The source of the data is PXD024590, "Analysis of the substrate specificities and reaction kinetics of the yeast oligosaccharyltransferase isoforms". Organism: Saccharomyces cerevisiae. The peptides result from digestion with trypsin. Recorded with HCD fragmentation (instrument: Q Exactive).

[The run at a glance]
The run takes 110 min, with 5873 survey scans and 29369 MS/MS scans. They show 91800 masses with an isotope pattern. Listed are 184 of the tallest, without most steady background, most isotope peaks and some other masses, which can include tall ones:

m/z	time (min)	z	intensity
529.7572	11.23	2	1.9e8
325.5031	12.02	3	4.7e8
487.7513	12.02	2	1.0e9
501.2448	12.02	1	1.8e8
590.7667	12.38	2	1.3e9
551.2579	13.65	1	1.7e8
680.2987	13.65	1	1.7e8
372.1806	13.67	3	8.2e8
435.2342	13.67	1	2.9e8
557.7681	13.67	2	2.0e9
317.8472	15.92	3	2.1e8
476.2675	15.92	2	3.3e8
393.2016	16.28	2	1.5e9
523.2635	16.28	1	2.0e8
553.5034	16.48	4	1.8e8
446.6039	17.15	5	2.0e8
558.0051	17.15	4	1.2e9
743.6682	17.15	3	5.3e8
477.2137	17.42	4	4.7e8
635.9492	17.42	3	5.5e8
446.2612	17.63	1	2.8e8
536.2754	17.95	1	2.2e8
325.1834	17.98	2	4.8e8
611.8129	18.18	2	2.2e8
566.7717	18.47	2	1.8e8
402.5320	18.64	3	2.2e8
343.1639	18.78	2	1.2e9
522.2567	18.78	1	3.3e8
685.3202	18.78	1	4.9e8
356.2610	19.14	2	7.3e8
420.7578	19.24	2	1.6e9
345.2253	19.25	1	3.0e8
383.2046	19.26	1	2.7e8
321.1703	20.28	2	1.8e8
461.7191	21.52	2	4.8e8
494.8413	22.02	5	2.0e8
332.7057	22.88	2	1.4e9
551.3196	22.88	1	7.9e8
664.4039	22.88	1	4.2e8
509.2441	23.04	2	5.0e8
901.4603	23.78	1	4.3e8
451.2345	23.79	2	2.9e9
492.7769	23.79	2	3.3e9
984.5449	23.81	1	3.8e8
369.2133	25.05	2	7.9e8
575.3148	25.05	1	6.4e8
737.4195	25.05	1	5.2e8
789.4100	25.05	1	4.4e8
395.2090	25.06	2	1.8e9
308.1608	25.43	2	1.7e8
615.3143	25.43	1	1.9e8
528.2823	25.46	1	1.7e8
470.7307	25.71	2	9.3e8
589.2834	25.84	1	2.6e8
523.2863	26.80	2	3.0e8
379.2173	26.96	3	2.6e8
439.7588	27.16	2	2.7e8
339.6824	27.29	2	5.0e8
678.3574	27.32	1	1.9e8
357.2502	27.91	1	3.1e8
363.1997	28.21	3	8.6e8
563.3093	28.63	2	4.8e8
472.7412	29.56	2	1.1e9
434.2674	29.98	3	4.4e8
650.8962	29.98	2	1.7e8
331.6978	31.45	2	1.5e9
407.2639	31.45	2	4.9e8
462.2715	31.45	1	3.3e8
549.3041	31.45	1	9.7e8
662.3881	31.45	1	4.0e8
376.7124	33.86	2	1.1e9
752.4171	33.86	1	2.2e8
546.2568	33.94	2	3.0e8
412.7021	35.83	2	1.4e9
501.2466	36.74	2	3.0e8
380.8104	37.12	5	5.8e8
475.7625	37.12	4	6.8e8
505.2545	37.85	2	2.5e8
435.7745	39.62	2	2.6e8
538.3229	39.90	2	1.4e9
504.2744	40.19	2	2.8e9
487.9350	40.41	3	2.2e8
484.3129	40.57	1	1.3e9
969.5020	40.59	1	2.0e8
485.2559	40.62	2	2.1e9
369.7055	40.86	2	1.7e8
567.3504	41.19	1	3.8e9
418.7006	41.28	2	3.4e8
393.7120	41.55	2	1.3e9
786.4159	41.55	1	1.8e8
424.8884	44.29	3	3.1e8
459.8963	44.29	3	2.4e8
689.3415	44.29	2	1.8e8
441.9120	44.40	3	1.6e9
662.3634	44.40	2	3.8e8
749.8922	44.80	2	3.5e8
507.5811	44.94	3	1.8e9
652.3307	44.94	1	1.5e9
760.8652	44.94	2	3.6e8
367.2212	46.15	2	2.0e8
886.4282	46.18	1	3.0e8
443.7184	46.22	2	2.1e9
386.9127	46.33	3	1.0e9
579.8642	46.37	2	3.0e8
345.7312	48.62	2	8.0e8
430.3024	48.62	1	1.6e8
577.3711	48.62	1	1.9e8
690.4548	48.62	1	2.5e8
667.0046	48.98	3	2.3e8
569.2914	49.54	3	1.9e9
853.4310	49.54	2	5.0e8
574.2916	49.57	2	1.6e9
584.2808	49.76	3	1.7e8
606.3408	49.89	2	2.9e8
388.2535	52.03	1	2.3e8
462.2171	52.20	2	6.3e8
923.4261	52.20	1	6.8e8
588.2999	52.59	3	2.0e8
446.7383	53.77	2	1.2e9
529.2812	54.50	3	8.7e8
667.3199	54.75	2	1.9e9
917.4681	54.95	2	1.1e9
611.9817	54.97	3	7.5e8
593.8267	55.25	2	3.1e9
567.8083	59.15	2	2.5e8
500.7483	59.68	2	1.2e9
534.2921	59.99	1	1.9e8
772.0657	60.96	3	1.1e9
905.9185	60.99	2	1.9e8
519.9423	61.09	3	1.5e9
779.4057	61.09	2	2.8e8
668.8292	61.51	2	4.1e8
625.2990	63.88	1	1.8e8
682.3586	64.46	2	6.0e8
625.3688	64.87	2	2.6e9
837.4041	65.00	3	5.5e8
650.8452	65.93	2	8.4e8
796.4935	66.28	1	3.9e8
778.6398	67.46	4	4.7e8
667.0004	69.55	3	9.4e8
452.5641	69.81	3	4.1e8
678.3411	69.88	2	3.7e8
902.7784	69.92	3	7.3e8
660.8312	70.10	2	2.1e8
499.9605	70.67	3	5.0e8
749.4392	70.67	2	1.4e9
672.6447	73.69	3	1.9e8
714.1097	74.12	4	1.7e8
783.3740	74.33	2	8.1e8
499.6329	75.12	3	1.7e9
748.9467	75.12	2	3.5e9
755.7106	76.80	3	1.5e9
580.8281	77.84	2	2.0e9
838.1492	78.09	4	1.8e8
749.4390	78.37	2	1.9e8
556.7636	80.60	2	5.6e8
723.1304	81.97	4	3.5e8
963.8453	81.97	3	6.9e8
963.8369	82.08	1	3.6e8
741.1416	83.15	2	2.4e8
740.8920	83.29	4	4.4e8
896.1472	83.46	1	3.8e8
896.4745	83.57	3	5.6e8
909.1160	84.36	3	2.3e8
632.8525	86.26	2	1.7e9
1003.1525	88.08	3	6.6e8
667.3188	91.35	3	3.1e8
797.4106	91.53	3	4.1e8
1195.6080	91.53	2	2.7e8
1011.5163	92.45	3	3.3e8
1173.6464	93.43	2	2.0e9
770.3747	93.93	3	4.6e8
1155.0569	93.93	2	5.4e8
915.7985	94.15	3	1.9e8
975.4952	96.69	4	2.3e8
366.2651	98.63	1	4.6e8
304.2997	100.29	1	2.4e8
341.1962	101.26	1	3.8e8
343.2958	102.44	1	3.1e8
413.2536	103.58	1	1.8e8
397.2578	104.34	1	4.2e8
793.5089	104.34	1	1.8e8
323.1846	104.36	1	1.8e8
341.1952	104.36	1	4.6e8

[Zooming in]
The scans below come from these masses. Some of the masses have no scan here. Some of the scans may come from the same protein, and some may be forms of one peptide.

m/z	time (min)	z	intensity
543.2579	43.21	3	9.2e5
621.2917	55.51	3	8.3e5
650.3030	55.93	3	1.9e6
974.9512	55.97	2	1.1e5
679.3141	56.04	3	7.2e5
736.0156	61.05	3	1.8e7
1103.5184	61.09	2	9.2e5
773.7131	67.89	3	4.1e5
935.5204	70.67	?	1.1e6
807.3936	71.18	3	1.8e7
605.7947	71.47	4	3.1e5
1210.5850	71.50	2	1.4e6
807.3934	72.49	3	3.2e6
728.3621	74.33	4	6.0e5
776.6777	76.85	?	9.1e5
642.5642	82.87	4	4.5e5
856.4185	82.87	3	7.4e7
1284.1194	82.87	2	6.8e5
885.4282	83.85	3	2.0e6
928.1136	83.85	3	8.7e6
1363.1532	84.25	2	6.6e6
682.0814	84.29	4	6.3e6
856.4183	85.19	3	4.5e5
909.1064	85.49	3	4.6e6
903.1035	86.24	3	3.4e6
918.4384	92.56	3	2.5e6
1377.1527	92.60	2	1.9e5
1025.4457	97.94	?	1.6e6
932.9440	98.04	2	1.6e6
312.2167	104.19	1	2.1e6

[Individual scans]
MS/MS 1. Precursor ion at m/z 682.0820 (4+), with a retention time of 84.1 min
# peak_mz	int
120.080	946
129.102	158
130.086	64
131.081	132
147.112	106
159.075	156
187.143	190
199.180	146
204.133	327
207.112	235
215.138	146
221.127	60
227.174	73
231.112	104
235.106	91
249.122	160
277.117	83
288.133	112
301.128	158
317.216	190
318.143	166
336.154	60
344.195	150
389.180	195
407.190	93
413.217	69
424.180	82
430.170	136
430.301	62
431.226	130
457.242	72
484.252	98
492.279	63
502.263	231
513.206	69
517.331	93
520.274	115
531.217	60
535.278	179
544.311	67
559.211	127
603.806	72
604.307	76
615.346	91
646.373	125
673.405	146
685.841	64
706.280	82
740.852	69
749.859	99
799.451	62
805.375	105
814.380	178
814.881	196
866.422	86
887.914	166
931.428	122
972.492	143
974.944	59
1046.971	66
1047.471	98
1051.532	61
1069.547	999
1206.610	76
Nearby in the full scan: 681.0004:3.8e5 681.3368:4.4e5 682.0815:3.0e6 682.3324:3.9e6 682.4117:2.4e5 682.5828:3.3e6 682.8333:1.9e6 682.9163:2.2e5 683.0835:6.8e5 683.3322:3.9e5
Candidate: ASFTLIGSSSFEEYHPPNDESLLGK
Confidence in the match: 0.99
Runners-up: -
Source protein: Dolichyl-diphosphooligosaccharide--protein glycosyltransferase subunit 1 (OST1, P41543)
Labelled peaks:
120.080 immonium F
129.102 y1-H2O
130.086 y1-NH3
131.081 a2
147.112 y1
159.075 b2
187.143 int(TL-CO)
199.180 int(LI-CO)
204.133 y2
207.112 int(SF-CO)
215.138 int(TL)
221.127 int(FT-CO)
227.174 int(LI)
231.112 int(FT-H2O)
235.106 int(SF)
249.122 int(FT)
277.117 int(FE)
288.133 b3-H2O
301.128 int(YH)
317.216 y3
318.143 int(SFT-H2O)
336.154 int(SFT)
389.180 b4-H2O
407.190 b4
424.180 int(PPND)
430.170 int(EYH)
430.301 y4
492.279 a5
502.263 b5-H2O
517.331 y5
520.274 b5
535.278 y10(2+)
559.211 int(EEYH)
603.806 y11(2+)
604.307 y11(2+)+i
615.346 b6-H2O
646.373 y6
740.852 y13-H2O(2+)
749.859 y13(2+)
805.375 y14-H2O(2+)
814.380 y14(2+)
814.881 y14(2+)+i
887.914 y15(2+)
931.428 y16(2+)
972.492 y9
974.944 y17(2+)
1046.971 y19(2+)
1047.471 y19(2+)+i
1051.532 y10-H2O
1069.547 y10
1206.610 y11

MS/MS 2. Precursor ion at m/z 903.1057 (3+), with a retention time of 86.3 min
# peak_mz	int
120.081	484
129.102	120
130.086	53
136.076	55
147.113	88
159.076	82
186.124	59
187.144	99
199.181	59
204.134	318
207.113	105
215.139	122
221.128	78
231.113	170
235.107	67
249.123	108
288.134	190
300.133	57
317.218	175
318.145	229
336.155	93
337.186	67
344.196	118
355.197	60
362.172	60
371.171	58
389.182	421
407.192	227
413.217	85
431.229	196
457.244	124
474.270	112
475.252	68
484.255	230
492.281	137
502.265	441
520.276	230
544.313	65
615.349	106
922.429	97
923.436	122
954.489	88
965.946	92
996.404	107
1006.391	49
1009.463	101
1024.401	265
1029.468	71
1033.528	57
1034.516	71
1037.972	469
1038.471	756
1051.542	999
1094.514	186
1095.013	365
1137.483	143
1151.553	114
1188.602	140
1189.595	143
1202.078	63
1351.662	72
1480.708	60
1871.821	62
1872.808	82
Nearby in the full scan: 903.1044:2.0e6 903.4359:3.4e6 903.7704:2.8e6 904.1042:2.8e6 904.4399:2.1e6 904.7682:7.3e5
Compared with scan 1, this peptide measures about 18.00 Da lighter. Recurring here: scan 1's b2, b4, b5, y1, y2 and y3. Moved by the same mass, divided by the ion's charge: scan 1's y9 to 954.489, y10 to 1051.542, y11 to 1188.602, y16(2+) to 922.429, y17(2+) to 965.946.
Candidate: ASFTLIGSSSFEEYHPPND[-18.0106]ESLLGK
Confidence in the match: 0.60
Runners-up: ASFTLIGSSSFEEYHPPNDE[-18.0106]SLLGK, probability 0.15; ASFTLIGSSSFEEYHPPNDES[-18.0106]LLGK, probability 0.10
Source protein: Dolichyl-diphosphooligosaccharide--protein glycosyltransferase subunit 1 (OST1, P41543)
Labelled peaks (best match):
120.081 immonium F
129.102 y1-H2O
130.086 y1-NH3
136.076 immonium Y
147.113 y1
159.076 b2
186.124 y2-H2O
187.144 int(TL-CO)
204.134 y2
207.113 int(SF-CO)
215.139 int(TL)
221.128 int(FT-CO)
231.113 int(FT-H2O)
235.107 int(SF)
249.123 int(FT)
288.134 b3-H2O
317.218 y3
318.145 int(SFT-H2O)
336.155 int(SFT)
389.182 b4-H2O
407.192 b4
492.281 a5
502.265 b5-H2O
520.276 b5
615.349 b6-H2O
922.429 y16(2+)
954.489 y9
965.946 y17(2+)
1009.463 y18(2+)
1029.468 y19-NH3(2+)
1033.528 y10-H2O
1034.516 y10-NH3
1037.972 y19(2+)
1038.471 y19(2+)+i
1051.542 y10
1094.514 y20(2+)
1095.013 y20(2+)+i
1188.602 y11
1351.662 y12
1480.708 y13

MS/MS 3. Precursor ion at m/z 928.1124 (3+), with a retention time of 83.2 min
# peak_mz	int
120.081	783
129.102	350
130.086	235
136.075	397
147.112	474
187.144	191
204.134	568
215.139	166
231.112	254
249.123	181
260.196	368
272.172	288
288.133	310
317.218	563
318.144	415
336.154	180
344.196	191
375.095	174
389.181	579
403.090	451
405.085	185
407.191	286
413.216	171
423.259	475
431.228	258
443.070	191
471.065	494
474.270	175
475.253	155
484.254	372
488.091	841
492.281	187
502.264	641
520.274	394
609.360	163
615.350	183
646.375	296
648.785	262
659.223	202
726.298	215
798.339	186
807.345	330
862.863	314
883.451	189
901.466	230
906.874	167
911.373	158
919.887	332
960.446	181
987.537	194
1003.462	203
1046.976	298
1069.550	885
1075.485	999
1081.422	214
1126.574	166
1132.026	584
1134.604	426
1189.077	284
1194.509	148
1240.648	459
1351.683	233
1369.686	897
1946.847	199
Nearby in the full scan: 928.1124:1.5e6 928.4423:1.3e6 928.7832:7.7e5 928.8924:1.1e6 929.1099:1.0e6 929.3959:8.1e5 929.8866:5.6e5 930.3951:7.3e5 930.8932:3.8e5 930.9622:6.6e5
Candidate: ASFTLIGSSSFEEYH[+57.0215]PPNDESLLGK
Confidence in the match: 0.15
Runners-up: ASFTLIGSSSFEE[+57.0215]YHPPNDESLLGK, probability 0.10; ASFTLIGSSSFE[+57.0215]EYHPPNDESLLGK, probability 0.10
Source protein: Dolichyl-diphosphooligosaccharide--protein glycosyltransferase subunit 1 (OST1, P41543), if the peptide is right
Labelled peaks (best match):
120.081 immonium F
129.102 y1-H2O
130.086 y1-NH3
136.075 immonium Y
147.112 y1
187.144 int(TL-CO)
204.134 y2
215.139 int(TL)
231.112 int(FT-H2O)
249.123 int(FT)
288.133 b3-H2O
317.218 y3
318.144 int(SFT-H2O)
336.154 int(SFT)
389.181 b4-H2O
407.191 b4
492.281 a5
502.264 b5-H2O
520.274 b5
615.350 b6-H2O
646.375 y6
1003.462 y17(2+)
1046.976 y18(2+)
1069.550 y10
1075.485 y19(2+)
1132.026 y20(2+)

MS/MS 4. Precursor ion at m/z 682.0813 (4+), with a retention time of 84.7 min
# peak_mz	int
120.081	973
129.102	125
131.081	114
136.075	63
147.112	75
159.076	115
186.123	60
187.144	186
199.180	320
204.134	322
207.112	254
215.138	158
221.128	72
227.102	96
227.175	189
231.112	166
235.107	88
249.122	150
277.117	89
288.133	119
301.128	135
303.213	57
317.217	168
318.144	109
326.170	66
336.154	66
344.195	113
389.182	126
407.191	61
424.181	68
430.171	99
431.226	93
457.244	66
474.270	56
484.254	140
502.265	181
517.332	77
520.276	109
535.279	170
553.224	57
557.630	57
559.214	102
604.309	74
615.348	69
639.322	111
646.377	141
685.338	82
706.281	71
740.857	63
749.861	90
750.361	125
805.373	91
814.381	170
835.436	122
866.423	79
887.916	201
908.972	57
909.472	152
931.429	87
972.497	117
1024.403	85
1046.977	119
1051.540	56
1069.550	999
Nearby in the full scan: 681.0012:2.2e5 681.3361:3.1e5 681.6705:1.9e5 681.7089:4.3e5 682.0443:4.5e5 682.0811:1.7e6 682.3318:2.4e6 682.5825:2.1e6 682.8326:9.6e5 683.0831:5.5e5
The same precursor as scan 1. The peaks in common include that scan's y9, y10, y10(2+), y13(2+), y14(2+), y15(2+), y16(2+) and y19(2+).
Candidate: ASFTLIGSSSFEEYHPPNDESLLGK
Confidence in the match: 0.99
Runners-up: -
Source protein: Dolichyl-diphosphooligosaccharide--protein glycosyltransferase subunit 1 (OST1, P41543)
Labelled peaks:
120.081 immonium F
129.102 y1-H2O
131.081 a2
136.075 immonium Y
147.112 y1
159.076 b2
186.123 y2-H2O
187.144 int(TL-CO)
199.180 int(LI-CO)
204.134 y2
207.112 int(SF-CO)
215.138 int(TL)
221.128 int(FT-CO)
227.175 int(LI)
231.112 int(FT-H2O)
235.107 int(SF)
249.122 int(FT)
277.117 int(FE)
288.133 b3-H2O
301.128 int(YH)
317.217 y3
318.144 int(SFT-H2O)
336.154 int(SFT)
389.182 b4-H2O
407.191 b4
424.181 int(PPND)
430.171 int(EYH)
502.265 b5-H2O
517.332 y5
520.276 b5
535.279 y10(2+)
553.224 int(PPNDE)
559.214 int(EEYH)
615.348 b6-H2O
646.377 y6
685.338 y12(2+)
740.857 y13-H2O(2+)
749.861 y13(2+)
750.361 y13(2+)+i
805.373 y14-H2O(2+)
814.381 y14(2+)
887.916 y15(2+)
931.429 y16(2+)
972.497 y9
1046.977 y19(2+)
1051.540 y10-H2O
1069.550 y10

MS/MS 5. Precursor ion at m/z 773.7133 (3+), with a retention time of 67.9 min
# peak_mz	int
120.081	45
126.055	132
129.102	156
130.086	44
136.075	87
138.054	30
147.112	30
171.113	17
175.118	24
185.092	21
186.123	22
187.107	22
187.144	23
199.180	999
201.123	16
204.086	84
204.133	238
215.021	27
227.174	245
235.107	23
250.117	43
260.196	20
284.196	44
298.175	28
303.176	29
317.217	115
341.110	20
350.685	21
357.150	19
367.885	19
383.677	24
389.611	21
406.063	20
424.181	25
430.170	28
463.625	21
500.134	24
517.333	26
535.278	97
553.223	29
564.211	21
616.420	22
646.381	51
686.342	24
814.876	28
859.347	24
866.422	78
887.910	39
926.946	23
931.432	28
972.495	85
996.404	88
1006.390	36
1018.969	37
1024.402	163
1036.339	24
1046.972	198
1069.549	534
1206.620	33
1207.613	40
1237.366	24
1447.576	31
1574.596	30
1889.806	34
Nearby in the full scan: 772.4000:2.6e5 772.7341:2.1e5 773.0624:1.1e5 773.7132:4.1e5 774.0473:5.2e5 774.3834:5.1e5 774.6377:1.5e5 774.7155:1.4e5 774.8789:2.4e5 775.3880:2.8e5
Against scan 4, this peptide measures about 406.18 Da lighter. Recurring here: scan 4's y5, y6, y9, y10, y10(2+), y15(2+), y16(2+) and y19(2+).
Candidate: LIGSSSFEEYHPPNDESLLGK
Confidence in the match: 0.99
Runners-up: -
Source protein: Dolichyl-diphosphooligosaccharide--protein glycosyltransferase subunit 1 (OST1, P41543)
Labelled peaks:
120.081 immonium F
129.102 y1-H2O
130.086 y1-NH3
136.075 immonium Y
147.112 y1
171.113 int(IG)
186.123 y2-H2O
187.107 y2-NH3
199.180 a2
201.123 int(SL)
204.133 y2
227.174 b2
235.107 int(SF)
284.196 b3
317.217 y3
424.181 int(PPND)
430.170 int(EYH)
517.333 y5
535.278 y10(2+)
553.223 int(PPNDE)
646.381 y6
887.910 y15(2+)
931.432 y16(2+)
972.495 y9
1046.972 y19(2+)
1069.549 y10
1889.806 b17

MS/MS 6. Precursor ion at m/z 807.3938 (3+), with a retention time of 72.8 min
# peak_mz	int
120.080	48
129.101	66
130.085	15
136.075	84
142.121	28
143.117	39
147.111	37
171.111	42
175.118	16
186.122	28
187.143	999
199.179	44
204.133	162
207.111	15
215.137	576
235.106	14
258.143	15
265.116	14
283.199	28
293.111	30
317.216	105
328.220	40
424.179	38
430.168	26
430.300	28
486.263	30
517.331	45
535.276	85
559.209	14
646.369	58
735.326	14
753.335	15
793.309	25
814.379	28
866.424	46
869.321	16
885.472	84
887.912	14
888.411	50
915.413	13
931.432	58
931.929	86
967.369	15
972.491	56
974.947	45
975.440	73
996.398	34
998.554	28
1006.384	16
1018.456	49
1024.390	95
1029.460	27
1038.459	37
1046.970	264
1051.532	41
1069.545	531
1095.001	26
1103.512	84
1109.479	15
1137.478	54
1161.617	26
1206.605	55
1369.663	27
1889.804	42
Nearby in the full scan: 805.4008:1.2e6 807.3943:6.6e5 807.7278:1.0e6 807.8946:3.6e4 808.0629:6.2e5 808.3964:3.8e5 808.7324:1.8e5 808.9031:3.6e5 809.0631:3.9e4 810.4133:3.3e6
Against scan 5, this peptide measures about 101.04 Da heavier. Recurring here: that scan's y5, y6, y9, y10, y10(2+), y15(2+), y16(2+) and y19(2+). Moved by the same mass: scan 5's b2 to 328.220 (b3 here).
Candidate: TLIGSSSFEEYHPPNDESLLGK
Confidence in the match: 0.99
Runners-up: -
Source protein: Dolichyl-diphosphooligosaccharide--protein glycosyltransferase subunit 1 (OST1, P41543)
Labelled peaks:
120.080 immonium F
129.101 y1-H2O
130.085 y1-NH3
136.075 immonium Y
143.117 int(IG-CO)
147.111 y1
171.111 int(IG)
186.122 y2-H2O
187.143 a2
204.133 y2
207.111 int(SF-CO)
215.137 b2
235.106 int(SF)
258.143 int(IGS)
265.116 int(EY-CO)
293.111 int(EY)
317.216 y3
328.220 b3
424.179 int(PPND)
430.168 int(EYH)
430.300 y4
517.331 y5
535.276 y10(2+)
559.209 int(EEYH)
646.369 y6
814.379 y14(2+)
887.912 y15(2+)
931.432 y16(2+)
931.929 y16(2+)+i
972.491 y9
974.947 y17(2+)
975.440 y17(2+)+i
1018.456 y18(2+)
1038.459 y19-NH3(2+)
1046.970 y19(2+)
1051.532 y10-H2O
1069.545 y10
1095.001 y20-NH3(2+)
1103.512 y20(2+)
1206.605 y11
1369.663 y12

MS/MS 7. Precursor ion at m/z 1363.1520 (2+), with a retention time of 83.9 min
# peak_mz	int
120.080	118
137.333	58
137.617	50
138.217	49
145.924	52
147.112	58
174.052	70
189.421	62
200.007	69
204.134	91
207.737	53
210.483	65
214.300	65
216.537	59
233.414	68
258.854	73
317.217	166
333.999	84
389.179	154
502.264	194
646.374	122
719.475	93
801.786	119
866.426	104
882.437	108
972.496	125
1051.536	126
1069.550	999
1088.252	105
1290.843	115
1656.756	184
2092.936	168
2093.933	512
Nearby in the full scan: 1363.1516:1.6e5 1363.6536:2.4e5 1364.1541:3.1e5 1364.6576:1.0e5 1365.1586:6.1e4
Same neutral mass as scan 4, in a different charge state. Shared peaks include that scan's y1, y2, y3, y6, y9 and y10.
Candidate: ASFTLIGSSSFEEYHPPNDESLLGK
Confidence in the match: 0.90
Runners-up: -
Source protein: Dolichyl-diphosphooligosaccharide--protein glycosyltransferase subunit 1 (OST1, P41543)
Labelled peaks:
120.080 immonium F
147.112 y1
204.134 y2
317.217 y3
389.179 b4-H2O
502.264 b5-H2O
646.374 y6
972.496 y9
1051.536 y10-H2O
1069.550 y10
1656.756 b15
2092.936 y19

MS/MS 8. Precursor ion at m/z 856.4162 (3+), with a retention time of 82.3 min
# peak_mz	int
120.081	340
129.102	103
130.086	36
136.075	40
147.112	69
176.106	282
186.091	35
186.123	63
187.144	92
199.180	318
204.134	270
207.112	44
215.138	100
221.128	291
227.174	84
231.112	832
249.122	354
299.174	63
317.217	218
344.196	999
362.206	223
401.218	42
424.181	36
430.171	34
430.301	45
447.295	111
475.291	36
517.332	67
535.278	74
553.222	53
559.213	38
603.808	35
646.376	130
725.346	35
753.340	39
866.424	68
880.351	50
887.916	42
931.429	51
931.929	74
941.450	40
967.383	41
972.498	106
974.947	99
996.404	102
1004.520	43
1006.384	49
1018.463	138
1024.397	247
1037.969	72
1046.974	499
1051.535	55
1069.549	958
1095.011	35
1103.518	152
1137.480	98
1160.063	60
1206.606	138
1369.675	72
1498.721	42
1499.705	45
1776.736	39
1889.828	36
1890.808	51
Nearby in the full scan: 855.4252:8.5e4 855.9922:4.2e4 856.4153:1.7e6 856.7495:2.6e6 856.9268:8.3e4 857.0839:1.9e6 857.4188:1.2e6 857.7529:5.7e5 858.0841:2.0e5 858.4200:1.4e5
Relative to scan 6, the neutral mass is about 147.07 Da heavier. Shared peaks include that scan's y11, y12, y15(2+), y16(2+), y17(2+), y18(2+), y19(2+) and y20(2+). Shifted by that mass: scan 6's b2 to 362.206 (b3 here), b3 to 475.291 (b4 here).
Candidate: FTLIGSSSFEEYHPPNDESLLGK
Confidence in the match: 0.99
Runners-up: -
Source protein: Dolichyl-diphosphooligosaccharide--protein glycosyltransferase subunit 1 (OST1, P41543)
Labelled peaks:
120.081 immonium F
129.102 y1-H2O
130.086 y1-NH3
136.075 immonium Y
147.112 y1
186.123 y2-H2O
187.144 int(TL-CO)
199.180 int(LI-CO)
204.134 y2
215.138 int(TL)
221.128 a2
227.174 int(LI)
231.112 b2-H2O
249.122 b2
317.217 y3
344.196 b3-H2O
362.206 b3
424.181 int(PPND)
430.171 int(EYH)
430.301 y4
447.295 a4
475.291 b4
517.332 y5
535.278 y10(2+)
553.222 int(PPNDE)
559.213 int(EEYH)
603.808 y11(2+)
646.376 y6
887.916 y15(2+)
931.429 y16(2+)
931.929 y16(2+)+i
972.498 y9
974.947 y17(2+)
1018.463 y18(2+)
1037.969 y19-H2O(2+)
1046.974 y19(2+)
1051.535 y10-H2O
1069.549 y10
1095.011 y20-NH3(2+)
1103.518 y20(2+)
1160.063 y21(2+)
1206.606 y11
1369.675 y12
1498.721 y13

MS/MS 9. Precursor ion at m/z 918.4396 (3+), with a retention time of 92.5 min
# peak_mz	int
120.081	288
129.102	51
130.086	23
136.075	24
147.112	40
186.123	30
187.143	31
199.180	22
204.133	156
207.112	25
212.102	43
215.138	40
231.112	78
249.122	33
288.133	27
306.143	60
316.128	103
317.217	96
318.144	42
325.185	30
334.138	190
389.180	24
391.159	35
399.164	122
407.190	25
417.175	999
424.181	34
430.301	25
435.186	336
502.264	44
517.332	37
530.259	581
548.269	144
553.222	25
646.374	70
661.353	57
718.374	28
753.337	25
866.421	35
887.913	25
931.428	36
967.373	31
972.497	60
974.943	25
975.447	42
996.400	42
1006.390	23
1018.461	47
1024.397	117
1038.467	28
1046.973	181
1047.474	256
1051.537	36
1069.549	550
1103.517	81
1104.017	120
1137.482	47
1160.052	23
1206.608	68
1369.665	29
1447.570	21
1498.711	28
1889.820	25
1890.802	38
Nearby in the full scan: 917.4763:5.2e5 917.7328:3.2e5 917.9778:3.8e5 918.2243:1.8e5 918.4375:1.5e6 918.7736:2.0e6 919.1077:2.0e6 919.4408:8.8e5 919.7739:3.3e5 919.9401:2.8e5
Compared with scan 1, the neutral mass is about 28.00 Da heavier. The peaks in common include scan 1's y6, y9, y10, y11, y15(2+), y16(2+), y17(2+) and y19(2+). Shifted by that mass: that scan's b4 to 435.186, b5 to 548.269.
Candidate: [+27.9949]-ASFTLIGSSSFEEYHPPNDESLLGK
Confidence in the match: 0.85
Runners-up: -
Source protein: Dolichyl-diphosphooligosaccharide--protein glycosyltransferase subunit 1 (OST1, P41543)
Labelled peaks:
120.081 immonium F
129.102 y1-H2O
130.086 y1-NH3
136.075 immonium Y
147.112 y1
186.123 y2-H2O
187.143 int(TL-CO)
204.133 y2
212.102 int(PN)
215.138 int(TL)
231.112 int(FT-H2O)
249.122 int(FT)
306.143 a3
316.128 b3-H2O
317.217 y3
334.138 b3
407.190 a4
417.175 b4-H2O
424.181 int(PPND)
430.301 y4
435.186 b4
517.332 y5
530.259 b5-H2O
548.269 b5
553.222 int(PPNDE)
646.374 y6
661.353 b6
718.374 b7
887.913 y15(2+)
931.428 y16(2+)
972.497 y9
974.943 y17(2+)
975.447 y17(2+)+i
1018.461 y18(2+)
1038.467 y19-NH3(2+)
1046.973 y19(2+)
1047.474 y19(2+)+i
1051.537 y10-H2O
1069.549 y10
1103.517 y20(2+)
1104.017 y20(2+)+i
1160.052 y21(2+)
1206.608 y11
1369.665 y12
1498.711 y13

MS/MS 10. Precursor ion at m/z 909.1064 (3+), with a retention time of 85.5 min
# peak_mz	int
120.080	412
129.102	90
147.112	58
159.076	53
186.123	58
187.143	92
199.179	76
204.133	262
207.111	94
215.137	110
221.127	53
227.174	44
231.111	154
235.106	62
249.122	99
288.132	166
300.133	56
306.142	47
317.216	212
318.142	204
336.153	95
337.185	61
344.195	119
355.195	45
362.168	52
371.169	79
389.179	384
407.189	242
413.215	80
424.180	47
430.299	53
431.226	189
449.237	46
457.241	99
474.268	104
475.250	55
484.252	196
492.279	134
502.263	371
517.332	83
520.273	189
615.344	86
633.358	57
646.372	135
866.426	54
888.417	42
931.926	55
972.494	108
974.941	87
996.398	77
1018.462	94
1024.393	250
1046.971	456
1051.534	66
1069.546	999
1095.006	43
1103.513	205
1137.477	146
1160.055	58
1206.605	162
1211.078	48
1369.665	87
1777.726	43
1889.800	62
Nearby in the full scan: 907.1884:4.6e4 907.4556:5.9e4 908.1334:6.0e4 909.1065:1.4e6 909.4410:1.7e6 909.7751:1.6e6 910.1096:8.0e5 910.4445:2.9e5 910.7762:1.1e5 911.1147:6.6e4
Same neutral mass as scan 4, in a different charge state. Recurring here: scan 4's y1, y2, y3, y5, y6, y9, y10 and y19(2+).
Candidate: ASFTLIGSSSFEEYHPPNDESLLGK
Confidence in the match: 0.99
Runners-up: -
Source protein: Dolichyl-diphosphooligosaccharide--protein glycosyltransferase subunit 1 (OST1, P41543)
Labelled peaks:
120.080 immonium F
129.102 y1-H2O
147.112 y1
159.076 b2
186.123 y2-H2O
187.143 int(TL-CO)
199.179 int(LI-CO)
204.133 y2
207.111 int(SF-CO)
215.137 int(TL)
221.127 int(FT-CO)
227.174 int(LI)
231.111 int(FT-H2O)
235.106 int(SF)
249.122 int(FT)
288.132 b3-H2O
306.142 b3
317.216 y3
318.142 int(SFT-H2O)
336.153 int(SFT)
389.179 b4-H2O
407.189 b4
424.180 int(PPND)
430.299 y4
449.237 int(SFTL)
492.279 a5
502.263 b5-H2O
517.332 y5
520.273 b5
615.344 b6-H2O
633.358 b6
646.372 y6
972.494 y9
974.941 y17(2+)
1018.462 y18(2+)
1046.971 y19(2+)
1051.534 y10-H2O
1069.546 y10
1095.006 y20-NH3(2+)
1103.513 y20(2+)
1160.055 y21(2+)
1206.605 y11
1369.665 y12

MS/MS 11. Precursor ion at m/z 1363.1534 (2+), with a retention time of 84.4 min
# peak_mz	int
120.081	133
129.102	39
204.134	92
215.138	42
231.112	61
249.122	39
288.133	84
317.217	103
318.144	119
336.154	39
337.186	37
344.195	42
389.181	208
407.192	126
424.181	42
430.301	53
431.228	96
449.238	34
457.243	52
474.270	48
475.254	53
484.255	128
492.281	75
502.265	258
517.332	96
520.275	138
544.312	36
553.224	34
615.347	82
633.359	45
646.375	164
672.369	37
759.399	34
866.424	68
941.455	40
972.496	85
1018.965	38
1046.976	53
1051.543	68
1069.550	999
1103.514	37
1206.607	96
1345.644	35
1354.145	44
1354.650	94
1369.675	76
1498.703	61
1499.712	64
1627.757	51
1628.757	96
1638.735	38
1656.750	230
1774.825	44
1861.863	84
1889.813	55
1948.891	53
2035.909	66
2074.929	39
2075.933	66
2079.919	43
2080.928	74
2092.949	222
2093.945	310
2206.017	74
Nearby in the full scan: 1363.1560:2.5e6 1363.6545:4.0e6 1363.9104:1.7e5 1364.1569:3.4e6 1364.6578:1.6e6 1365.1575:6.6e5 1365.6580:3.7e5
The same precursor as scan 7. Shared peaks include that scan's b15, y2, y3, y6, y9, y10 and y19.
Candidate: ASFTLIGSSSFEEYHPPNDESLLGK
Confidence in the match: 0.99
Runners-up: -
Source protein: Dolichyl-diphosphooligosaccharide--protein glycosyltransferase subunit 1 (OST1, P41543)
Labelled peaks:
120.081 immonium F
129.102 y1-H2O
204.134 y2
215.138 int(TL)
231.112 int(FT-H2O)
249.122 int(FT)
288.133 b3-H2O
317.217 y3
318.144 int(SFT-H2O)
336.154 int(SFT)
389.181 b4-H2O
407.192 b4
424.181 int(PPND)
430.301 y4
449.238 int(SFTL)
492.281 a5
502.265 b5-H2O
517.332 y5
520.275 b5
553.224 int(PPNDE)
615.347 b6-H2O
633.359 b6
646.375 y6
672.369 b7-H2O
759.399 b8-H2O
972.496 y9
1046.976 y19(2+)
1051.543 y10-H2O
1069.550 y10
1103.514 y20(2+)
1206.607 y11
1354.145 p-H2O(2+)
1354.650 p-H2O(2+)+i
1369.675 y12
1498.703 y13
1499.712 y13+i
1627.757 y14
1628.757 a15
1638.735 b15-H2O
1656.750 b15
1774.825 y15
1861.863 y16
1948.891 y17
2035.909 y18
2074.929 y19-H2O
2075.933 y19-H2O+i
2079.919 b19
2080.928 b19+i
2092.949 y19
2093.945 y19+i
2206.017 y20

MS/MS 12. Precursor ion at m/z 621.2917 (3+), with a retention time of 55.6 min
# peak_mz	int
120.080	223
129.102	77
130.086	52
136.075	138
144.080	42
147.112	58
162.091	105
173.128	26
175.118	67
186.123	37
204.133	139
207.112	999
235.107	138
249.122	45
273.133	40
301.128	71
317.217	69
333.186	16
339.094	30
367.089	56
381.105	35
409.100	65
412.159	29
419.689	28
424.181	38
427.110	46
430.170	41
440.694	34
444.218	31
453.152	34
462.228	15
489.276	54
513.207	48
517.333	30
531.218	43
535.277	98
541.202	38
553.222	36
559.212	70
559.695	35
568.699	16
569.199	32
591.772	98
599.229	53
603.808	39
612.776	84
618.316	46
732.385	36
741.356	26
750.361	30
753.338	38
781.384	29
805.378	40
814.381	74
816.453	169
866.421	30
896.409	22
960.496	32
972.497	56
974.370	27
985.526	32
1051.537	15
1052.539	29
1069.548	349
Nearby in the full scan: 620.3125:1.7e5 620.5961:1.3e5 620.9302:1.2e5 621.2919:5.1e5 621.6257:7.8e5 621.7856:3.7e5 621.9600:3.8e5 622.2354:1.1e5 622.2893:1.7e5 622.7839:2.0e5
Compared with scan 5, this peptide measures about 457.26 Da lighter. Shared peaks include that scan's y1, y2, y3, y5, y9, y10 and y10(2+).
Candidate: SFEEYHPPNDESLLGK
Confidence in the match: 0.99
Runners-up: -
Source protein: Dolichyl-diphosphooligosaccharide--protein glycosyltransferase subunit 1 (OST1, P41543)
Labelled peaks:
120.080 immonium F
129.102 y1-H2O
130.086 y1-NH3
136.075 immonium Y
147.112 y1
186.123 y2-H2O
204.133 y2
207.112 a2
235.107 b2
273.133 int(YH-CO)
301.128 int(YH)
317.217 y3
412.159 int(EYH-H2O)
424.181 int(PPND)
430.170 int(EYH)
517.333 y5
535.277 y10(2+)
553.222 int(PPNDE)
559.212 int(EEYH)
603.808 y11(2+)
805.378 y14-H2O(2+)
814.381 y14(2+)
972.497 y9
1051.537 y10-H2O
1069.548 y10

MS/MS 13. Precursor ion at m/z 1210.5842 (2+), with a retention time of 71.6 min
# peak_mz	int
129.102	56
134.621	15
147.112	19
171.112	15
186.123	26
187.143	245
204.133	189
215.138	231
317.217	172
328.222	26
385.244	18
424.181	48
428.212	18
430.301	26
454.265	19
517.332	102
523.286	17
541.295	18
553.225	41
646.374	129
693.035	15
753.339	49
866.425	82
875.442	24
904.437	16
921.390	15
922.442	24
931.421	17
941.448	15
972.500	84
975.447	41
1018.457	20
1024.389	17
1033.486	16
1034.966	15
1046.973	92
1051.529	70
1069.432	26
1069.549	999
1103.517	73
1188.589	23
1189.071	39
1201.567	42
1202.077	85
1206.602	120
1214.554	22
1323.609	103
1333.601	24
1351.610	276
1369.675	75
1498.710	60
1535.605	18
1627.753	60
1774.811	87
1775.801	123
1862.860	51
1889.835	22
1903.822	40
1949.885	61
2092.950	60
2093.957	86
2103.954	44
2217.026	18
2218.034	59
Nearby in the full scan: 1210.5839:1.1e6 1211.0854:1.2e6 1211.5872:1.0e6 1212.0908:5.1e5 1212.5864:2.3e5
The same neutral mass as scan 6, at another charge. Shared peaks include scan 6's y6, y9, y10, y11, y12, y18(2+), y19(2+) and y20(2+).
Candidate: TLIGSSSFEEYHPPNDESLLGK
Confidence in the match: 0.99
Runners-up: -
Source protein: Dolichyl-diphosphooligosaccharide--protein glycosyltransferase subunit 1 (OST1, P41543)
Labelled peaks:
129.102 y1-H2O
147.112 y1
171.112 int(IG)
186.123 y2-H2O
187.143 a2
204.133 y2
215.138 b2
317.217 y3
328.222 b3
385.244 b4
424.181 int(PPND)
430.301 y4
454.265 b5-H2O
517.332 y5
541.295 b6-H2O
553.225 int(PPNDE)
646.374 y6
875.442 y8
904.437 b9-H2O
922.442 b9
972.500 y9
1018.457 y18(2+)
1033.486 b10-H2O
1046.973 y19(2+)
1051.529 y10-H2O
1069.549 y10
1103.517 y20(2+)
1188.589 y11-H2O
1201.567 p-H2O(2+)
1202.077 p-H2O(2+)+i
1206.602 y11
1214.554 b11
1323.609 a12
1333.601 b12-H2O
1351.610 b12
1369.675 y12
1498.710 y13
1627.753 y14
1903.822 b17
2092.950 y19
2093.957 y19+i
2103.954 b19
2217.026 b20

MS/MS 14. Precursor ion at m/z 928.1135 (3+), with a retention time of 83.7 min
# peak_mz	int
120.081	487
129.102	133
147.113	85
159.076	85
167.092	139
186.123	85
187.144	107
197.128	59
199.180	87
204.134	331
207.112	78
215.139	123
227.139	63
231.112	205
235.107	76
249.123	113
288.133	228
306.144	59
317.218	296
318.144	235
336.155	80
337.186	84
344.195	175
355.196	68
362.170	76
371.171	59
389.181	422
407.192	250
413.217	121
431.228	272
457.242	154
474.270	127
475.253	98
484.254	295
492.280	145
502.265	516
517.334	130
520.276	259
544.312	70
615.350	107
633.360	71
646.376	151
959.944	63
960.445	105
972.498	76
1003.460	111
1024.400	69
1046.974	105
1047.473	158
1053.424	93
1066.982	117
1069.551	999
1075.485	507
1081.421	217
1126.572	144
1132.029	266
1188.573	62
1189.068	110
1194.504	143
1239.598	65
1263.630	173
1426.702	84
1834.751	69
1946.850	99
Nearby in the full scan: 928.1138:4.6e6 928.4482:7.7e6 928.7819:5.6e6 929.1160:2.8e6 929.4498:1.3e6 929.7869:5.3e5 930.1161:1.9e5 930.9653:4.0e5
Relative to scan 1, this peptide measures about 57.02 Da heavier. Shared peaks include that scan's b5, y1, y2, y3, y5, y6, y9 and y10. Moved by the same mass, divided by the ion's charge: scan 1's y11 to 1263.630, y16(2+) to 959.944, y17(2+) to 1003.460, y19(2+) to 1075.485.
Candidate: ASFTLIGSSSFEEYH[+57.0215]PPNDESLLGK
Confidence in the match: 0.75
Runners-up: -
Source protein: Dolichyl-diphosphooligosaccharide--protein glycosyltransferase subunit 1 (OST1, P41543), if the peptide is right
Labelled peaks:
120.081 immonium F
129.102 y1-H2O
147.113 y1
159.076 b2
186.123 y2-H2O
187.144 int(TL-CO)
197.128 int(TL-H2O)
204.134 y2
207.112 int(SF-CO)
215.139 int(TL)
231.112 int(FT-H2O)
235.107 int(SF)
249.123 int(FT)
288.133 b3-H2O
306.144 b3
317.218 y3
318.144 int(SFT-H2O)
336.155 int(SFT)
389.181 b4-H2O
407.192 b4
492.280 a5
502.265 b5-H2O
517.334 y5
520.276 b5
615.350 b6-H2O
633.360 b6
646.376 y6
959.944 y16(2+)
960.445 y16(2+)+i
972.498 y9
1003.460 y17(2+)
1046.974 y18(2+)
1047.473 y18(2+)+i
1066.982 y19-NH3(2+)
1069.551 y10
1075.485 y19(2+)
1132.029 y20(2+)
1188.573 y21(2+)
1189.068 y21(2+)+i
1263.630 y11
1426.702 y12

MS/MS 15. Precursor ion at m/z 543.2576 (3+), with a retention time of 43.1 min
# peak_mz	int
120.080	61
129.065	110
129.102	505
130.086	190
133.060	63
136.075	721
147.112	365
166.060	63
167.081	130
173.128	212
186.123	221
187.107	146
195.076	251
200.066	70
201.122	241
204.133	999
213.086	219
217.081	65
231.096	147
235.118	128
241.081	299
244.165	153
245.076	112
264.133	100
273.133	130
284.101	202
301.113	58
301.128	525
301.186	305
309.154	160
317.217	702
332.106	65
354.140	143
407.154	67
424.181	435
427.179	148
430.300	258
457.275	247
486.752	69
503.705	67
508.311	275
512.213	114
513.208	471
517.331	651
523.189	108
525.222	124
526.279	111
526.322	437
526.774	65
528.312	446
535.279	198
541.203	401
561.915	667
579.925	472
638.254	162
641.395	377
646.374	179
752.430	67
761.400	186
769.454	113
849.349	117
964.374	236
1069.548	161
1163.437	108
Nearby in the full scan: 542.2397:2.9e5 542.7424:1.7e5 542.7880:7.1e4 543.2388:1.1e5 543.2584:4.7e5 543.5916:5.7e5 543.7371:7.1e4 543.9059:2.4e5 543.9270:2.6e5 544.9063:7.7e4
Relative to scan 12, this peptide measures about 234.10 Da lighter. The peaks in common include that scan's y1, y2, y3, y5, y10 and y10(2+). Shifted by that mass, divided by the ion's charge: that scan's y11(2+) to 486.752 (y9(2+) here).
Candidate: EEYHPPNDESLLGK
Confidence in the match: 0.99
Runners-up: -
Source protein: Dolichyl-diphosphooligosaccharide--protein glycosyltransferase subunit 1 (OST1, P41543)
Labelled peaks:
129.102 y1-H2O
130.086 y1-NH3
136.075 immonium Y
147.112 y1
173.128 int(SL-CO)
186.123 y2-H2O
187.107 y2-NH3
201.122 int(SL)
204.133 y2
217.081 int(ES)
231.096 a2
235.118 int(HP)
241.081 b2-H2O
245.076 int(DE)
273.133 int(YH-CO)
301.128 int(YH)
309.154 int(PPN)
317.217 y3
332.106 int(DES)
424.181 int(PPND)
430.300 y4
486.752 y9(2+)
517.331 y5
535.279 y10(2+)
541.203 b4-H2O
638.254 b5-H2O
646.374 y6
761.400 y7
849.349 b7-H2O
964.374 b8-H2O
1069.548 y10

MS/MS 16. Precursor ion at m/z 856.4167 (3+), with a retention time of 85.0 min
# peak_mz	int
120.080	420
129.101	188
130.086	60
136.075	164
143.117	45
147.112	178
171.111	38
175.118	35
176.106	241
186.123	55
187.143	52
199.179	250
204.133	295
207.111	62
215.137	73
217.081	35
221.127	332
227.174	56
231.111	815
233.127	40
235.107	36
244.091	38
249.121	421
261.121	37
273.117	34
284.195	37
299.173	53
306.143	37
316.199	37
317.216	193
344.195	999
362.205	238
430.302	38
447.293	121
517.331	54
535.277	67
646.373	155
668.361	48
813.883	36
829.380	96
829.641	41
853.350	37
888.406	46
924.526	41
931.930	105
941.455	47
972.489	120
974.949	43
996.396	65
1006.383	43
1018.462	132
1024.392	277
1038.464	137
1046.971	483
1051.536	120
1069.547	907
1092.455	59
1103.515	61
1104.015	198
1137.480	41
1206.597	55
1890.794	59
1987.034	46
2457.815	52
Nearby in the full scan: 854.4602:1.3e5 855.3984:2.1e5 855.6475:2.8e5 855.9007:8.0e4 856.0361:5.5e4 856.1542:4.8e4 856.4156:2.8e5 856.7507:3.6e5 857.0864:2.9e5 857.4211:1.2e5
Same precursor as scan 8, but 3 min later. Shared peaks include scan 8's y9, y10, y10(2+), y11, y17(2+), y18(2+), y19(2+) and y20(2+).
Candidate: FTLIGSSSFEEYHPPNDESLLGK
Confidence in the match: 0.99
Runners-up: -
Source protein: Dolichyl-diphosphooligosaccharide--protein glycosyltransferase subunit 1 (OST1, P41543)
Labelled peaks:
120.080 immonium F
129.101 y1-H2O
130.086 y1-NH3
136.075 immonium Y
143.117 int(IG-CO)
147.112 y1
171.111 int(IG)
186.123 y2-H2O
187.143 int(TL-CO)
199.179 int(LI-CO)
204.133 y2
207.111 int(SF-CO)
215.137 int(TL)
217.081 int(ES)
221.127 a2
227.174 int(LI)
231.111 b2-H2O
235.107 int(SF)
249.121 b2
284.195 int(LIG)
317.216 y3
344.195 b3-H2O
362.205 b3
430.302 y4
517.331 y5
535.277 y10(2+)
646.373 y6
972.489 y9
974.949 y17(2+)
1018.462 y18(2+)
1038.464 y19-NH3(2+)
1046.971 y19(2+)
1051.536 y10-H2O
1069.547 y10
1103.515 y20(2+)
1206.597 y11

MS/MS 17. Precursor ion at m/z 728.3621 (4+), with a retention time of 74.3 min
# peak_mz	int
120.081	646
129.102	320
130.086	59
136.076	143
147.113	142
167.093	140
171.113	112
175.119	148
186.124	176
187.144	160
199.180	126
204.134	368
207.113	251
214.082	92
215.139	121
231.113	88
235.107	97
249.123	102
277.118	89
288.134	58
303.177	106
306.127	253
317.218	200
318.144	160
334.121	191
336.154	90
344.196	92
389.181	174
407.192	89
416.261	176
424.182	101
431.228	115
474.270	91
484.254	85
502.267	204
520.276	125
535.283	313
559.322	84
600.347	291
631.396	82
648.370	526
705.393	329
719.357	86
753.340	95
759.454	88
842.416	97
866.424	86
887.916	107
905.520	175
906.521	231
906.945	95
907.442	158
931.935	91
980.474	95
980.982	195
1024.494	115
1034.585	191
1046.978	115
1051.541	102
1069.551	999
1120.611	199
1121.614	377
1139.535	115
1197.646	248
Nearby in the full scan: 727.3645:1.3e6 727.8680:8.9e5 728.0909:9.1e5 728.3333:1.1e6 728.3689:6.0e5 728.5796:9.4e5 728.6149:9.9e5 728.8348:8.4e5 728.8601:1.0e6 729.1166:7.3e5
Candidate: K[+57.0215]ASFTLIGSSSFEEYHPPNDESLLGK
Confidence in the match: 0.25
Runners-up: [+57.0215]-KASFTLIGSSSFEEYHPPNDESLLGK, probability 0.05
Source protein: Dolichyl-diphosphooligosaccharide--protein glycosyltransferase subunit 1 (OST1, P41543), if the peptide is right
Labelled peaks (best match):
120.081 b2-H2O(2+)
129.102 y1-H2O
130.086 y1-NH3
136.076 immonium Y
147.113 y1
186.124 y2-H2O
204.134 y2
317.218 y3
318.144 int(SFT-H2O)
336.154 int(SFT)
344.196 b3
407.192 int(ASFT)
424.182 int(PPND)
535.283 y10(2+)
705.393 b6
887.916 y15(2+)
1046.978 y19(2+)
1051.541 y10-H2O
1069.551 y10

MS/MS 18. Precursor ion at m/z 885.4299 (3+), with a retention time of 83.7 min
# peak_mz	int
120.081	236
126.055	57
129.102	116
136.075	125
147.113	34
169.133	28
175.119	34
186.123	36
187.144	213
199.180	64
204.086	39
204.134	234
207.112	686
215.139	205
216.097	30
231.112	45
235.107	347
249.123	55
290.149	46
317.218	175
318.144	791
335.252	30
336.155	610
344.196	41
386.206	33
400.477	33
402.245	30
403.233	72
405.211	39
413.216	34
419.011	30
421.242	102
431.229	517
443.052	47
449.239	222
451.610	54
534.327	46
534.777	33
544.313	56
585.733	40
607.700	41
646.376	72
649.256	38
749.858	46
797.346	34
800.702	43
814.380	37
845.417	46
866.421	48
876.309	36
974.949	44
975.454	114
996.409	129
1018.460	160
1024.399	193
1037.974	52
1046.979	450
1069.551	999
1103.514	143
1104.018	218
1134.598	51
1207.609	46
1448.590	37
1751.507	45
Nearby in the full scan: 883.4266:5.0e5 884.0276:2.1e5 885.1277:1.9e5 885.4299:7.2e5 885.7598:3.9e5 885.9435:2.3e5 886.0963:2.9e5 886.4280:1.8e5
Against scan 7, the neutral mass is about 71.02 Da lighter. Shared peaks include scan 7's y1, y2, y3, y6 and y10.
Candidate: SFTLIGSSSFEEYHPPNDESLLGK
Confidence in the match: 0.99
Runners-up: -
Source protein: Dolichyl-diphosphooligosaccharide--protein glycosyltransferase subunit 1 (OST1, P41543)
Labelled peaks:
120.081 immonium F
129.102 y1-H2O
136.075 immonium Y
147.113 y1
186.123 y2-H2O
187.144 int(TL-CO)
204.134 y2
207.112 a2
215.139 int(TL)
231.112 int(FT-H2O)
235.107 b2
249.123 int(FT)
317.218 y3
318.144 b3-H2O
336.155 b3
421.242 a4
431.229 b4-H2O
449.239 b4
544.313 b5-H2O
646.376 y6
749.858 y13(2+)
814.380 y14(2+)
974.949 y17(2+)
1018.460 y18(2+)
1037.974 y19-H2O(2+)
1046.979 y19(2+)
1069.551 y10
1103.514 y20(2+)
1104.018 y20(2+)+i

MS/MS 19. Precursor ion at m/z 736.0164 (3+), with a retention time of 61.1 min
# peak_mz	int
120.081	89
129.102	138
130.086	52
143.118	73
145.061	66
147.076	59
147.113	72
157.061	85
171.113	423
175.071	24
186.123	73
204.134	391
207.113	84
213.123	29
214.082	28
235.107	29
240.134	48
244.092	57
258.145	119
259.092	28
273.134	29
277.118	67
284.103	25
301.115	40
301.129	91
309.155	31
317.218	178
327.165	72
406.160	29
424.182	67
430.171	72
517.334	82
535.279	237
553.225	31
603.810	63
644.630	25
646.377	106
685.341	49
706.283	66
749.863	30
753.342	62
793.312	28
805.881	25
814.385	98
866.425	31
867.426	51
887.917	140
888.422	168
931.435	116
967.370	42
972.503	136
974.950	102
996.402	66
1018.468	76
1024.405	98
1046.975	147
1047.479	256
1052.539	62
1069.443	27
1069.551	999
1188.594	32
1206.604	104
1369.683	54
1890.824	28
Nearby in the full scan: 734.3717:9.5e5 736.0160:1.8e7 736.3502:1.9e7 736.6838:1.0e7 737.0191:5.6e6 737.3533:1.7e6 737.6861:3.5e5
Against scan 5, this peptide measures about 113.09 Da lighter. The peaks in common include that scan's y5, y6, y9, y10, y10(2+), y15(2+), y16(2+) and y19(2+).
Candidate: IGSSSFEEYHPPNDESLLGK
Confidence in the match: 0.99
Runners-up: -
Source protein: Dolichyl-diphosphooligosaccharide--protein glycosyltransferase subunit 1 (OST1, P41543)
Labelled peaks:
120.081 immonium F
129.102 y1-H2O
130.086 y1-NH3
143.118 a2
145.061 int(GS)
147.076 int(SS-CO)
147.113 y1
157.061 int(SS-H2O)
171.113 b2
175.071 int(SS)
186.123 y2-H2O
204.134 y2
207.113 int(SF-CO)
235.107 int(SF)
240.134 b3-H2O
258.145 b3
259.092 int(EE)
273.134 int(YH-CO)
277.118 int(FE)
301.129 int(YH)
309.155 int(PPN)
317.218 y3
327.165 b4-H2O
406.160 int(FEE)
424.182 int(PPND)
430.171 int(EYH)
517.334 y5
535.279 y10(2+)
553.225 int(PPNDE)
603.810 y11(2+)
646.377 y6
685.341 y12(2+)
749.863 y13(2+)
814.385 y14(2+)
887.917 y15(2+)
888.422 y15(2+)+i
931.435 y16(2+)
972.503 y9
974.950 y17(2+)
1018.468 y18(2+)
1046.975 y19(2+)
1047.479 y19(2+)+i
1069.551 y10
1188.594 y11-H2O
1206.604 y11
1369.683 y12

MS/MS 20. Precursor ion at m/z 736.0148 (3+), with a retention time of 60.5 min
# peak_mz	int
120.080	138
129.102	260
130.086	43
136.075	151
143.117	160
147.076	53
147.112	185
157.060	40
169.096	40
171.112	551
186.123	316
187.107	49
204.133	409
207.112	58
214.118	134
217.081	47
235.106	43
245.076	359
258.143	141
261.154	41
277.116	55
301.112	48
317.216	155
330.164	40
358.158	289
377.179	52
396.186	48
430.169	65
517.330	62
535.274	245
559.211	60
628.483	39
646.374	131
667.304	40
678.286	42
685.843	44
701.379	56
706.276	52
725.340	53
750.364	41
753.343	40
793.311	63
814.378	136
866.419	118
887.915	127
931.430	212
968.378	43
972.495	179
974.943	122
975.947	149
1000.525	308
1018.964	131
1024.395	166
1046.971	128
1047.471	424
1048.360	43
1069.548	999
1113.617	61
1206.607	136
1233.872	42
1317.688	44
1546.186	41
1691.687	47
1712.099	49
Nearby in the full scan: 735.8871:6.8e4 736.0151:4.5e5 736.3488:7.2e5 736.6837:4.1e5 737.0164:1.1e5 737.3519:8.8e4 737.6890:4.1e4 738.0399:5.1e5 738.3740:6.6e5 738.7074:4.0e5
Same precursor as scan 19. Recurring here: scan 19's y10, y10(2+), y11, y14(2+), y15(2+), y16(2+), y17(2+) and y19(2+).
Candidate: IGSSSFEEYHPPNDESLLGK
Confidence in the match: 0.99
Runners-up: -
Source protein: Dolichyl-diphosphooligosaccharide--protein glycosyltransferase subunit 1 (OST1, P41543)
Labelled peaks:
120.080 immonium F
129.102 y1-H2O
130.086 y1-NH3
136.075 immonium Y
143.117 a2
147.112 y1
171.112 b2
186.123 y2-H2O
187.107 y2-NH3
204.133 y2
207.112 int(SF-CO)
217.081 int(ES)
235.106 int(SF)
245.076 int(DE)
258.143 b3
277.116 int(FE)
317.216 y3
330.164 int(ESL)
430.169 int(EYH)
517.330 y5
535.274 y10(2+)
559.211 int(EEYH)
646.374 y6
814.378 y14(2+)
887.915 y15(2+)
931.430 y16(2+)
972.495 y9
974.943 y17(2+)
1046.971 y19(2+)
1069.548 y10
1206.607 y11

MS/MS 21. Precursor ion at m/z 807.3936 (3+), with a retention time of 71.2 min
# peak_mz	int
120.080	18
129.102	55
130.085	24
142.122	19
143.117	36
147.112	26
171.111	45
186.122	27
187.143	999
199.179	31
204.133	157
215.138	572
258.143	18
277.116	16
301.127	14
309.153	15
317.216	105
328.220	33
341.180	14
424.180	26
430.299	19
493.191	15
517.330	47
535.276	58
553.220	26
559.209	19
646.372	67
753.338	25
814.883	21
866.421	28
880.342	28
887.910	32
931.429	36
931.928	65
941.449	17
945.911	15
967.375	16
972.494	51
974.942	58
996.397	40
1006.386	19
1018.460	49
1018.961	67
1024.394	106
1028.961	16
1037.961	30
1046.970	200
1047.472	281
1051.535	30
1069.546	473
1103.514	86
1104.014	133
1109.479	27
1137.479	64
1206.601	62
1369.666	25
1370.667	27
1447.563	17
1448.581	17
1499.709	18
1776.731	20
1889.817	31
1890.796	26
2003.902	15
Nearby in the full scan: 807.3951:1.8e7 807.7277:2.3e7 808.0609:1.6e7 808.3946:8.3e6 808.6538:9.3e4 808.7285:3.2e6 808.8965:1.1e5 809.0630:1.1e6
Same precursor as scan 6, but 2 min earlier. Recurring here: scan 6's y10(2+), y11, y12, y16(2+), y17(2+), y18(2+), y19(2+) and y20(2+).
Candidate: TLIGSSSFEEYHPPNDESLLGK
Confidence in the match: 0.99
Runners-up: -
Source protein: Dolichyl-diphosphooligosaccharide--protein glycosyltransferase subunit 1 (OST1, P41543)
Labelled peaks:
120.080 immonium F
129.102 y1-H2O
130.085 y1-NH3
143.117 int(IG-CO)
147.112 y1
171.111 int(IG)
186.122 y2-H2O
187.143 a2
204.133 y2
215.138 b2
258.143 int(IGS)
277.116 int(FE)
301.127 int(YH)
309.153 int(PPN)
317.216 y3
328.220 b3
424.180 int(PPND)
430.299 y4
493.191 int(SFEE)
517.330 y5
535.276 y10(2+)
553.220 int(PPNDE)
559.209 int(EEYH)
646.372 y6
931.429 y16(2+)
931.928 y16(2+)+i
972.494 y9
974.942 y17(2+)
1018.460 y18(2+)
1018.961 y18(2+)+i
1037.961 y19-H2O(2+)
1046.970 y19(2+)
1047.472 y19(2+)+i
1051.535 y10-H2O
1069.546 y10
1103.514 y20(2+)
1104.014 y20(2+)+i
1206.601 y11
1369.666 y12
1370.667 y12+i

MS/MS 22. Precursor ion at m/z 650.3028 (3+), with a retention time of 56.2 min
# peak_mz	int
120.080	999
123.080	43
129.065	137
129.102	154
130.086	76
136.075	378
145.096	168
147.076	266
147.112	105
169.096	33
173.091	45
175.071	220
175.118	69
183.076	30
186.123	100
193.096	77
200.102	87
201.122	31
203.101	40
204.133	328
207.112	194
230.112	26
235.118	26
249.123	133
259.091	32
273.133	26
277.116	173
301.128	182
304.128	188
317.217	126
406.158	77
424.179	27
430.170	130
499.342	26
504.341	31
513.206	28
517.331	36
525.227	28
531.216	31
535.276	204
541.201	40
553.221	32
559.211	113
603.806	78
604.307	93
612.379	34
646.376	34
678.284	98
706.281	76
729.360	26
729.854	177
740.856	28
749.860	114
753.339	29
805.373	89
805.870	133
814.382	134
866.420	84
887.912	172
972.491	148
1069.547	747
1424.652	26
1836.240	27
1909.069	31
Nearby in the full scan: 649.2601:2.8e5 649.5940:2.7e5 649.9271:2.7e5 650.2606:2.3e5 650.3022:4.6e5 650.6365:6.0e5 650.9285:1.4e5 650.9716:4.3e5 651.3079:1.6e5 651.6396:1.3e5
Against scan 12, the neutral mass is about 87.03 Da heavier. Recurring here: scan 12's y2, y3, y5, y9, y10, y10(2+), y11(2+) and y14(2+).
Candidate: SSFEEYHPPNDESLLGK
Confidence in the match: 0.99
Runners-up: -
Source protein: Dolichyl-diphosphooligosaccharide--protein glycosyltransferase subunit 1 (OST1, P41543)
Labelled peaks:
120.080 immonium F
129.102 y1-H2O
130.086 y1-NH3
136.075 immonium Y
147.076 a2
147.112 y1
175.071 b2
186.123 y2-H2O
201.122 int(SL)
204.133 y2
235.118 int(HP)
249.123 int(FE-CO)
259.091 int(EE)
273.133 int(YH-CO)
277.116 int(FE)
301.128 int(YH)
304.128 b3-H2O
317.217 y3
406.158 int(FEE)
424.179 int(PPND)
430.170 int(EYH)
517.331 y5
535.276 y10(2+)
553.221 int(PPNDE)
559.211 int(EEYH)
603.806 y11(2+)
604.307 y11(2+)+i
646.376 y6
740.856 y13-H2O(2+)
749.860 y13(2+)
805.373 y14-H2O(2+)
805.870 y14-NH3(2+)
814.382 y14(2+)
887.912 y15(2+)
972.491 y9
1069.547 y10

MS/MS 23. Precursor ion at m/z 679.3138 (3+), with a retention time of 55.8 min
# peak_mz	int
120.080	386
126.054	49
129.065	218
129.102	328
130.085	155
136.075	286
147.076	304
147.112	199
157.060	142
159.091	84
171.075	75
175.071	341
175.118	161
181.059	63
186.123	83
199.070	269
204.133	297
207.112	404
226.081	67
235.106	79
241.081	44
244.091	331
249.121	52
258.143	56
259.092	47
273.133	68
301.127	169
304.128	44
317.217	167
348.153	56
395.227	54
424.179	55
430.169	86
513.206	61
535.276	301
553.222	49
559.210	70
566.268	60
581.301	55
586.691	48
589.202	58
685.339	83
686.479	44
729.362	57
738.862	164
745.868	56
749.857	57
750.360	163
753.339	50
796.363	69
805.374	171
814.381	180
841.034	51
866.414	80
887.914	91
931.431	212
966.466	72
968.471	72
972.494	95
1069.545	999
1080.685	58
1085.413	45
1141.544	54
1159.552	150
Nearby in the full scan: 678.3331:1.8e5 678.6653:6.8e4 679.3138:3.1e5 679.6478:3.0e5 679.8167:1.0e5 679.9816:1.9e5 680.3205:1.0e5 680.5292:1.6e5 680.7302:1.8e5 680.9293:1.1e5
Against scan 22, this peptide measures about 87.03 Da heavier. Shared peaks include scan 22's y2, y3, y9, y10, y10(2+), y13(2+), y14(2+) and y15(2+).
Candidate: SSSFEEYHPPNDESLLGK
Confidence in the match: 0.99
Runners-up: -
Source protein: Dolichyl-diphosphooligosaccharide--protein glycosyltransferase subunit 1 (OST1, P41543)
Labelled peaks:
120.080 immonium F
129.102 y1-H2O
130.085 y1-NH3
136.075 immonium Y
147.076 a2
147.112 y1
157.060 b2-H2O
175.071 b2
186.123 y2-H2O
204.133 y2
207.112 int(SF-CO)
235.106 int(SF)
241.081 int(EE-H2O)
244.091 b3-H2O
259.092 int(EE)
273.133 int(YH-CO)
301.127 int(YH)
317.217 y3
424.179 int(PPND)
430.169 int(EYH)
535.276 y10(2+)
553.222 int(PPNDE)
559.210 int(EEYH)
685.339 y12(2+)
749.857 y13(2+)
805.374 y14-H2O(2+)
814.381 y14(2+)
887.914 y15(2+)
931.431 y16(2+)
972.494 y9
1069.545 y10

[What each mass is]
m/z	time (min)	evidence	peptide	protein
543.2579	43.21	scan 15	EEYHPPNDESLLGK	OST1
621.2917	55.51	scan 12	SFEEYHPPNDESLLGK	OST1
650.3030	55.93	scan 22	SSFEEYHPPNDESLLGK	OST1
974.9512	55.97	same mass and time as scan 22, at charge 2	SSFEEYHPPNDESLLGK	OST1
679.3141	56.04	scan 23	SSSFEEYHPPNDESLLGK	OST1
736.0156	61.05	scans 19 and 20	IGSSSFEEYHPPNDESLLGK	OST1
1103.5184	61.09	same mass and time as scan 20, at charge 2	IGSSSFEEYHPPNDESLLGK	OST1
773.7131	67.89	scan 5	LIGSSSFEEYHPPNDESLLGK	OST1
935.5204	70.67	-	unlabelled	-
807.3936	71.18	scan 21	TLIGSSSFEEYHPPNDESLLGK	OST1
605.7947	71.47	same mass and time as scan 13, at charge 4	TLIGSSSFEEYHPPNDESLLGK	OST1
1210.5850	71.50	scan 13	TLIGSSSFEEYHPPNDESLLGK	OST1
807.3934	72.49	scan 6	TLIGSSSFEEYHPPNDESLLGK	OST1
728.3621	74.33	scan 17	K[+57.0215]ASFTLIGSSSFEEYHPPNDESLLGK (only a guess)	OST1, if the peptide is right
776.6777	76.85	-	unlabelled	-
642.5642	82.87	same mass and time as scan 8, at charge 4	FTLIGSSSFEEYHPPNDESLLGK	OST1
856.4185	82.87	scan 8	FTLIGSSSFEEYHPPNDESLLGK	OST1
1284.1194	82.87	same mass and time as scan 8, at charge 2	FTLIGSSSFEEYHPPNDESLLGK	OST1
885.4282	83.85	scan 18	SFTLIGSSSFEEYHPPNDESLLGK	OST1
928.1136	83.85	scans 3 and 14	ASFTLIGSSSFEEYH[+57.0215]PPNDESLLGK (uncertain)	OST1, if the peptide is right
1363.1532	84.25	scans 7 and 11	ASFTLIGSSSFEEYHPPNDESLLGK	OST1
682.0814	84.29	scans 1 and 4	ASFTLIGSSSFEEYHPPNDESLLGK	OST1
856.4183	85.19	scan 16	FTLIGSSSFEEYHPPNDESLLGK	OST1
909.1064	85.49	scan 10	ASFTLIGSSSFEEYHPPNDESLLGK	OST1
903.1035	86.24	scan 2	ASFTLIGSSSFEEYHPPND[-18.0106]ESLLGK (site uncertain)	OST1
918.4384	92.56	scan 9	[+27.9949]-ASFTLIGSSSFEEYHPPNDESLLGK	OST1
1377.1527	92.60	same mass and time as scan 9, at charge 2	[+27.9949]-ASFTLIGSSSFEEYHPPNDESLLGK	OST1
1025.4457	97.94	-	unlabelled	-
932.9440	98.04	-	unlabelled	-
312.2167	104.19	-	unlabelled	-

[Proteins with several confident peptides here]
- Scans 1, 2, 4, 5, 6, 7, 8, 9, 10, 11, 12, 13, 15, 16, 18, 19, 20, 21, 22 and 23: 10 peptides of Dolichyl-diphosphooligosaccharide--protein glycosyltransferase subunit 1 (OST1, P41543). These scans cover residues 173-197 of its 476 residues. Scans 3, 14 and 17 may belong here too.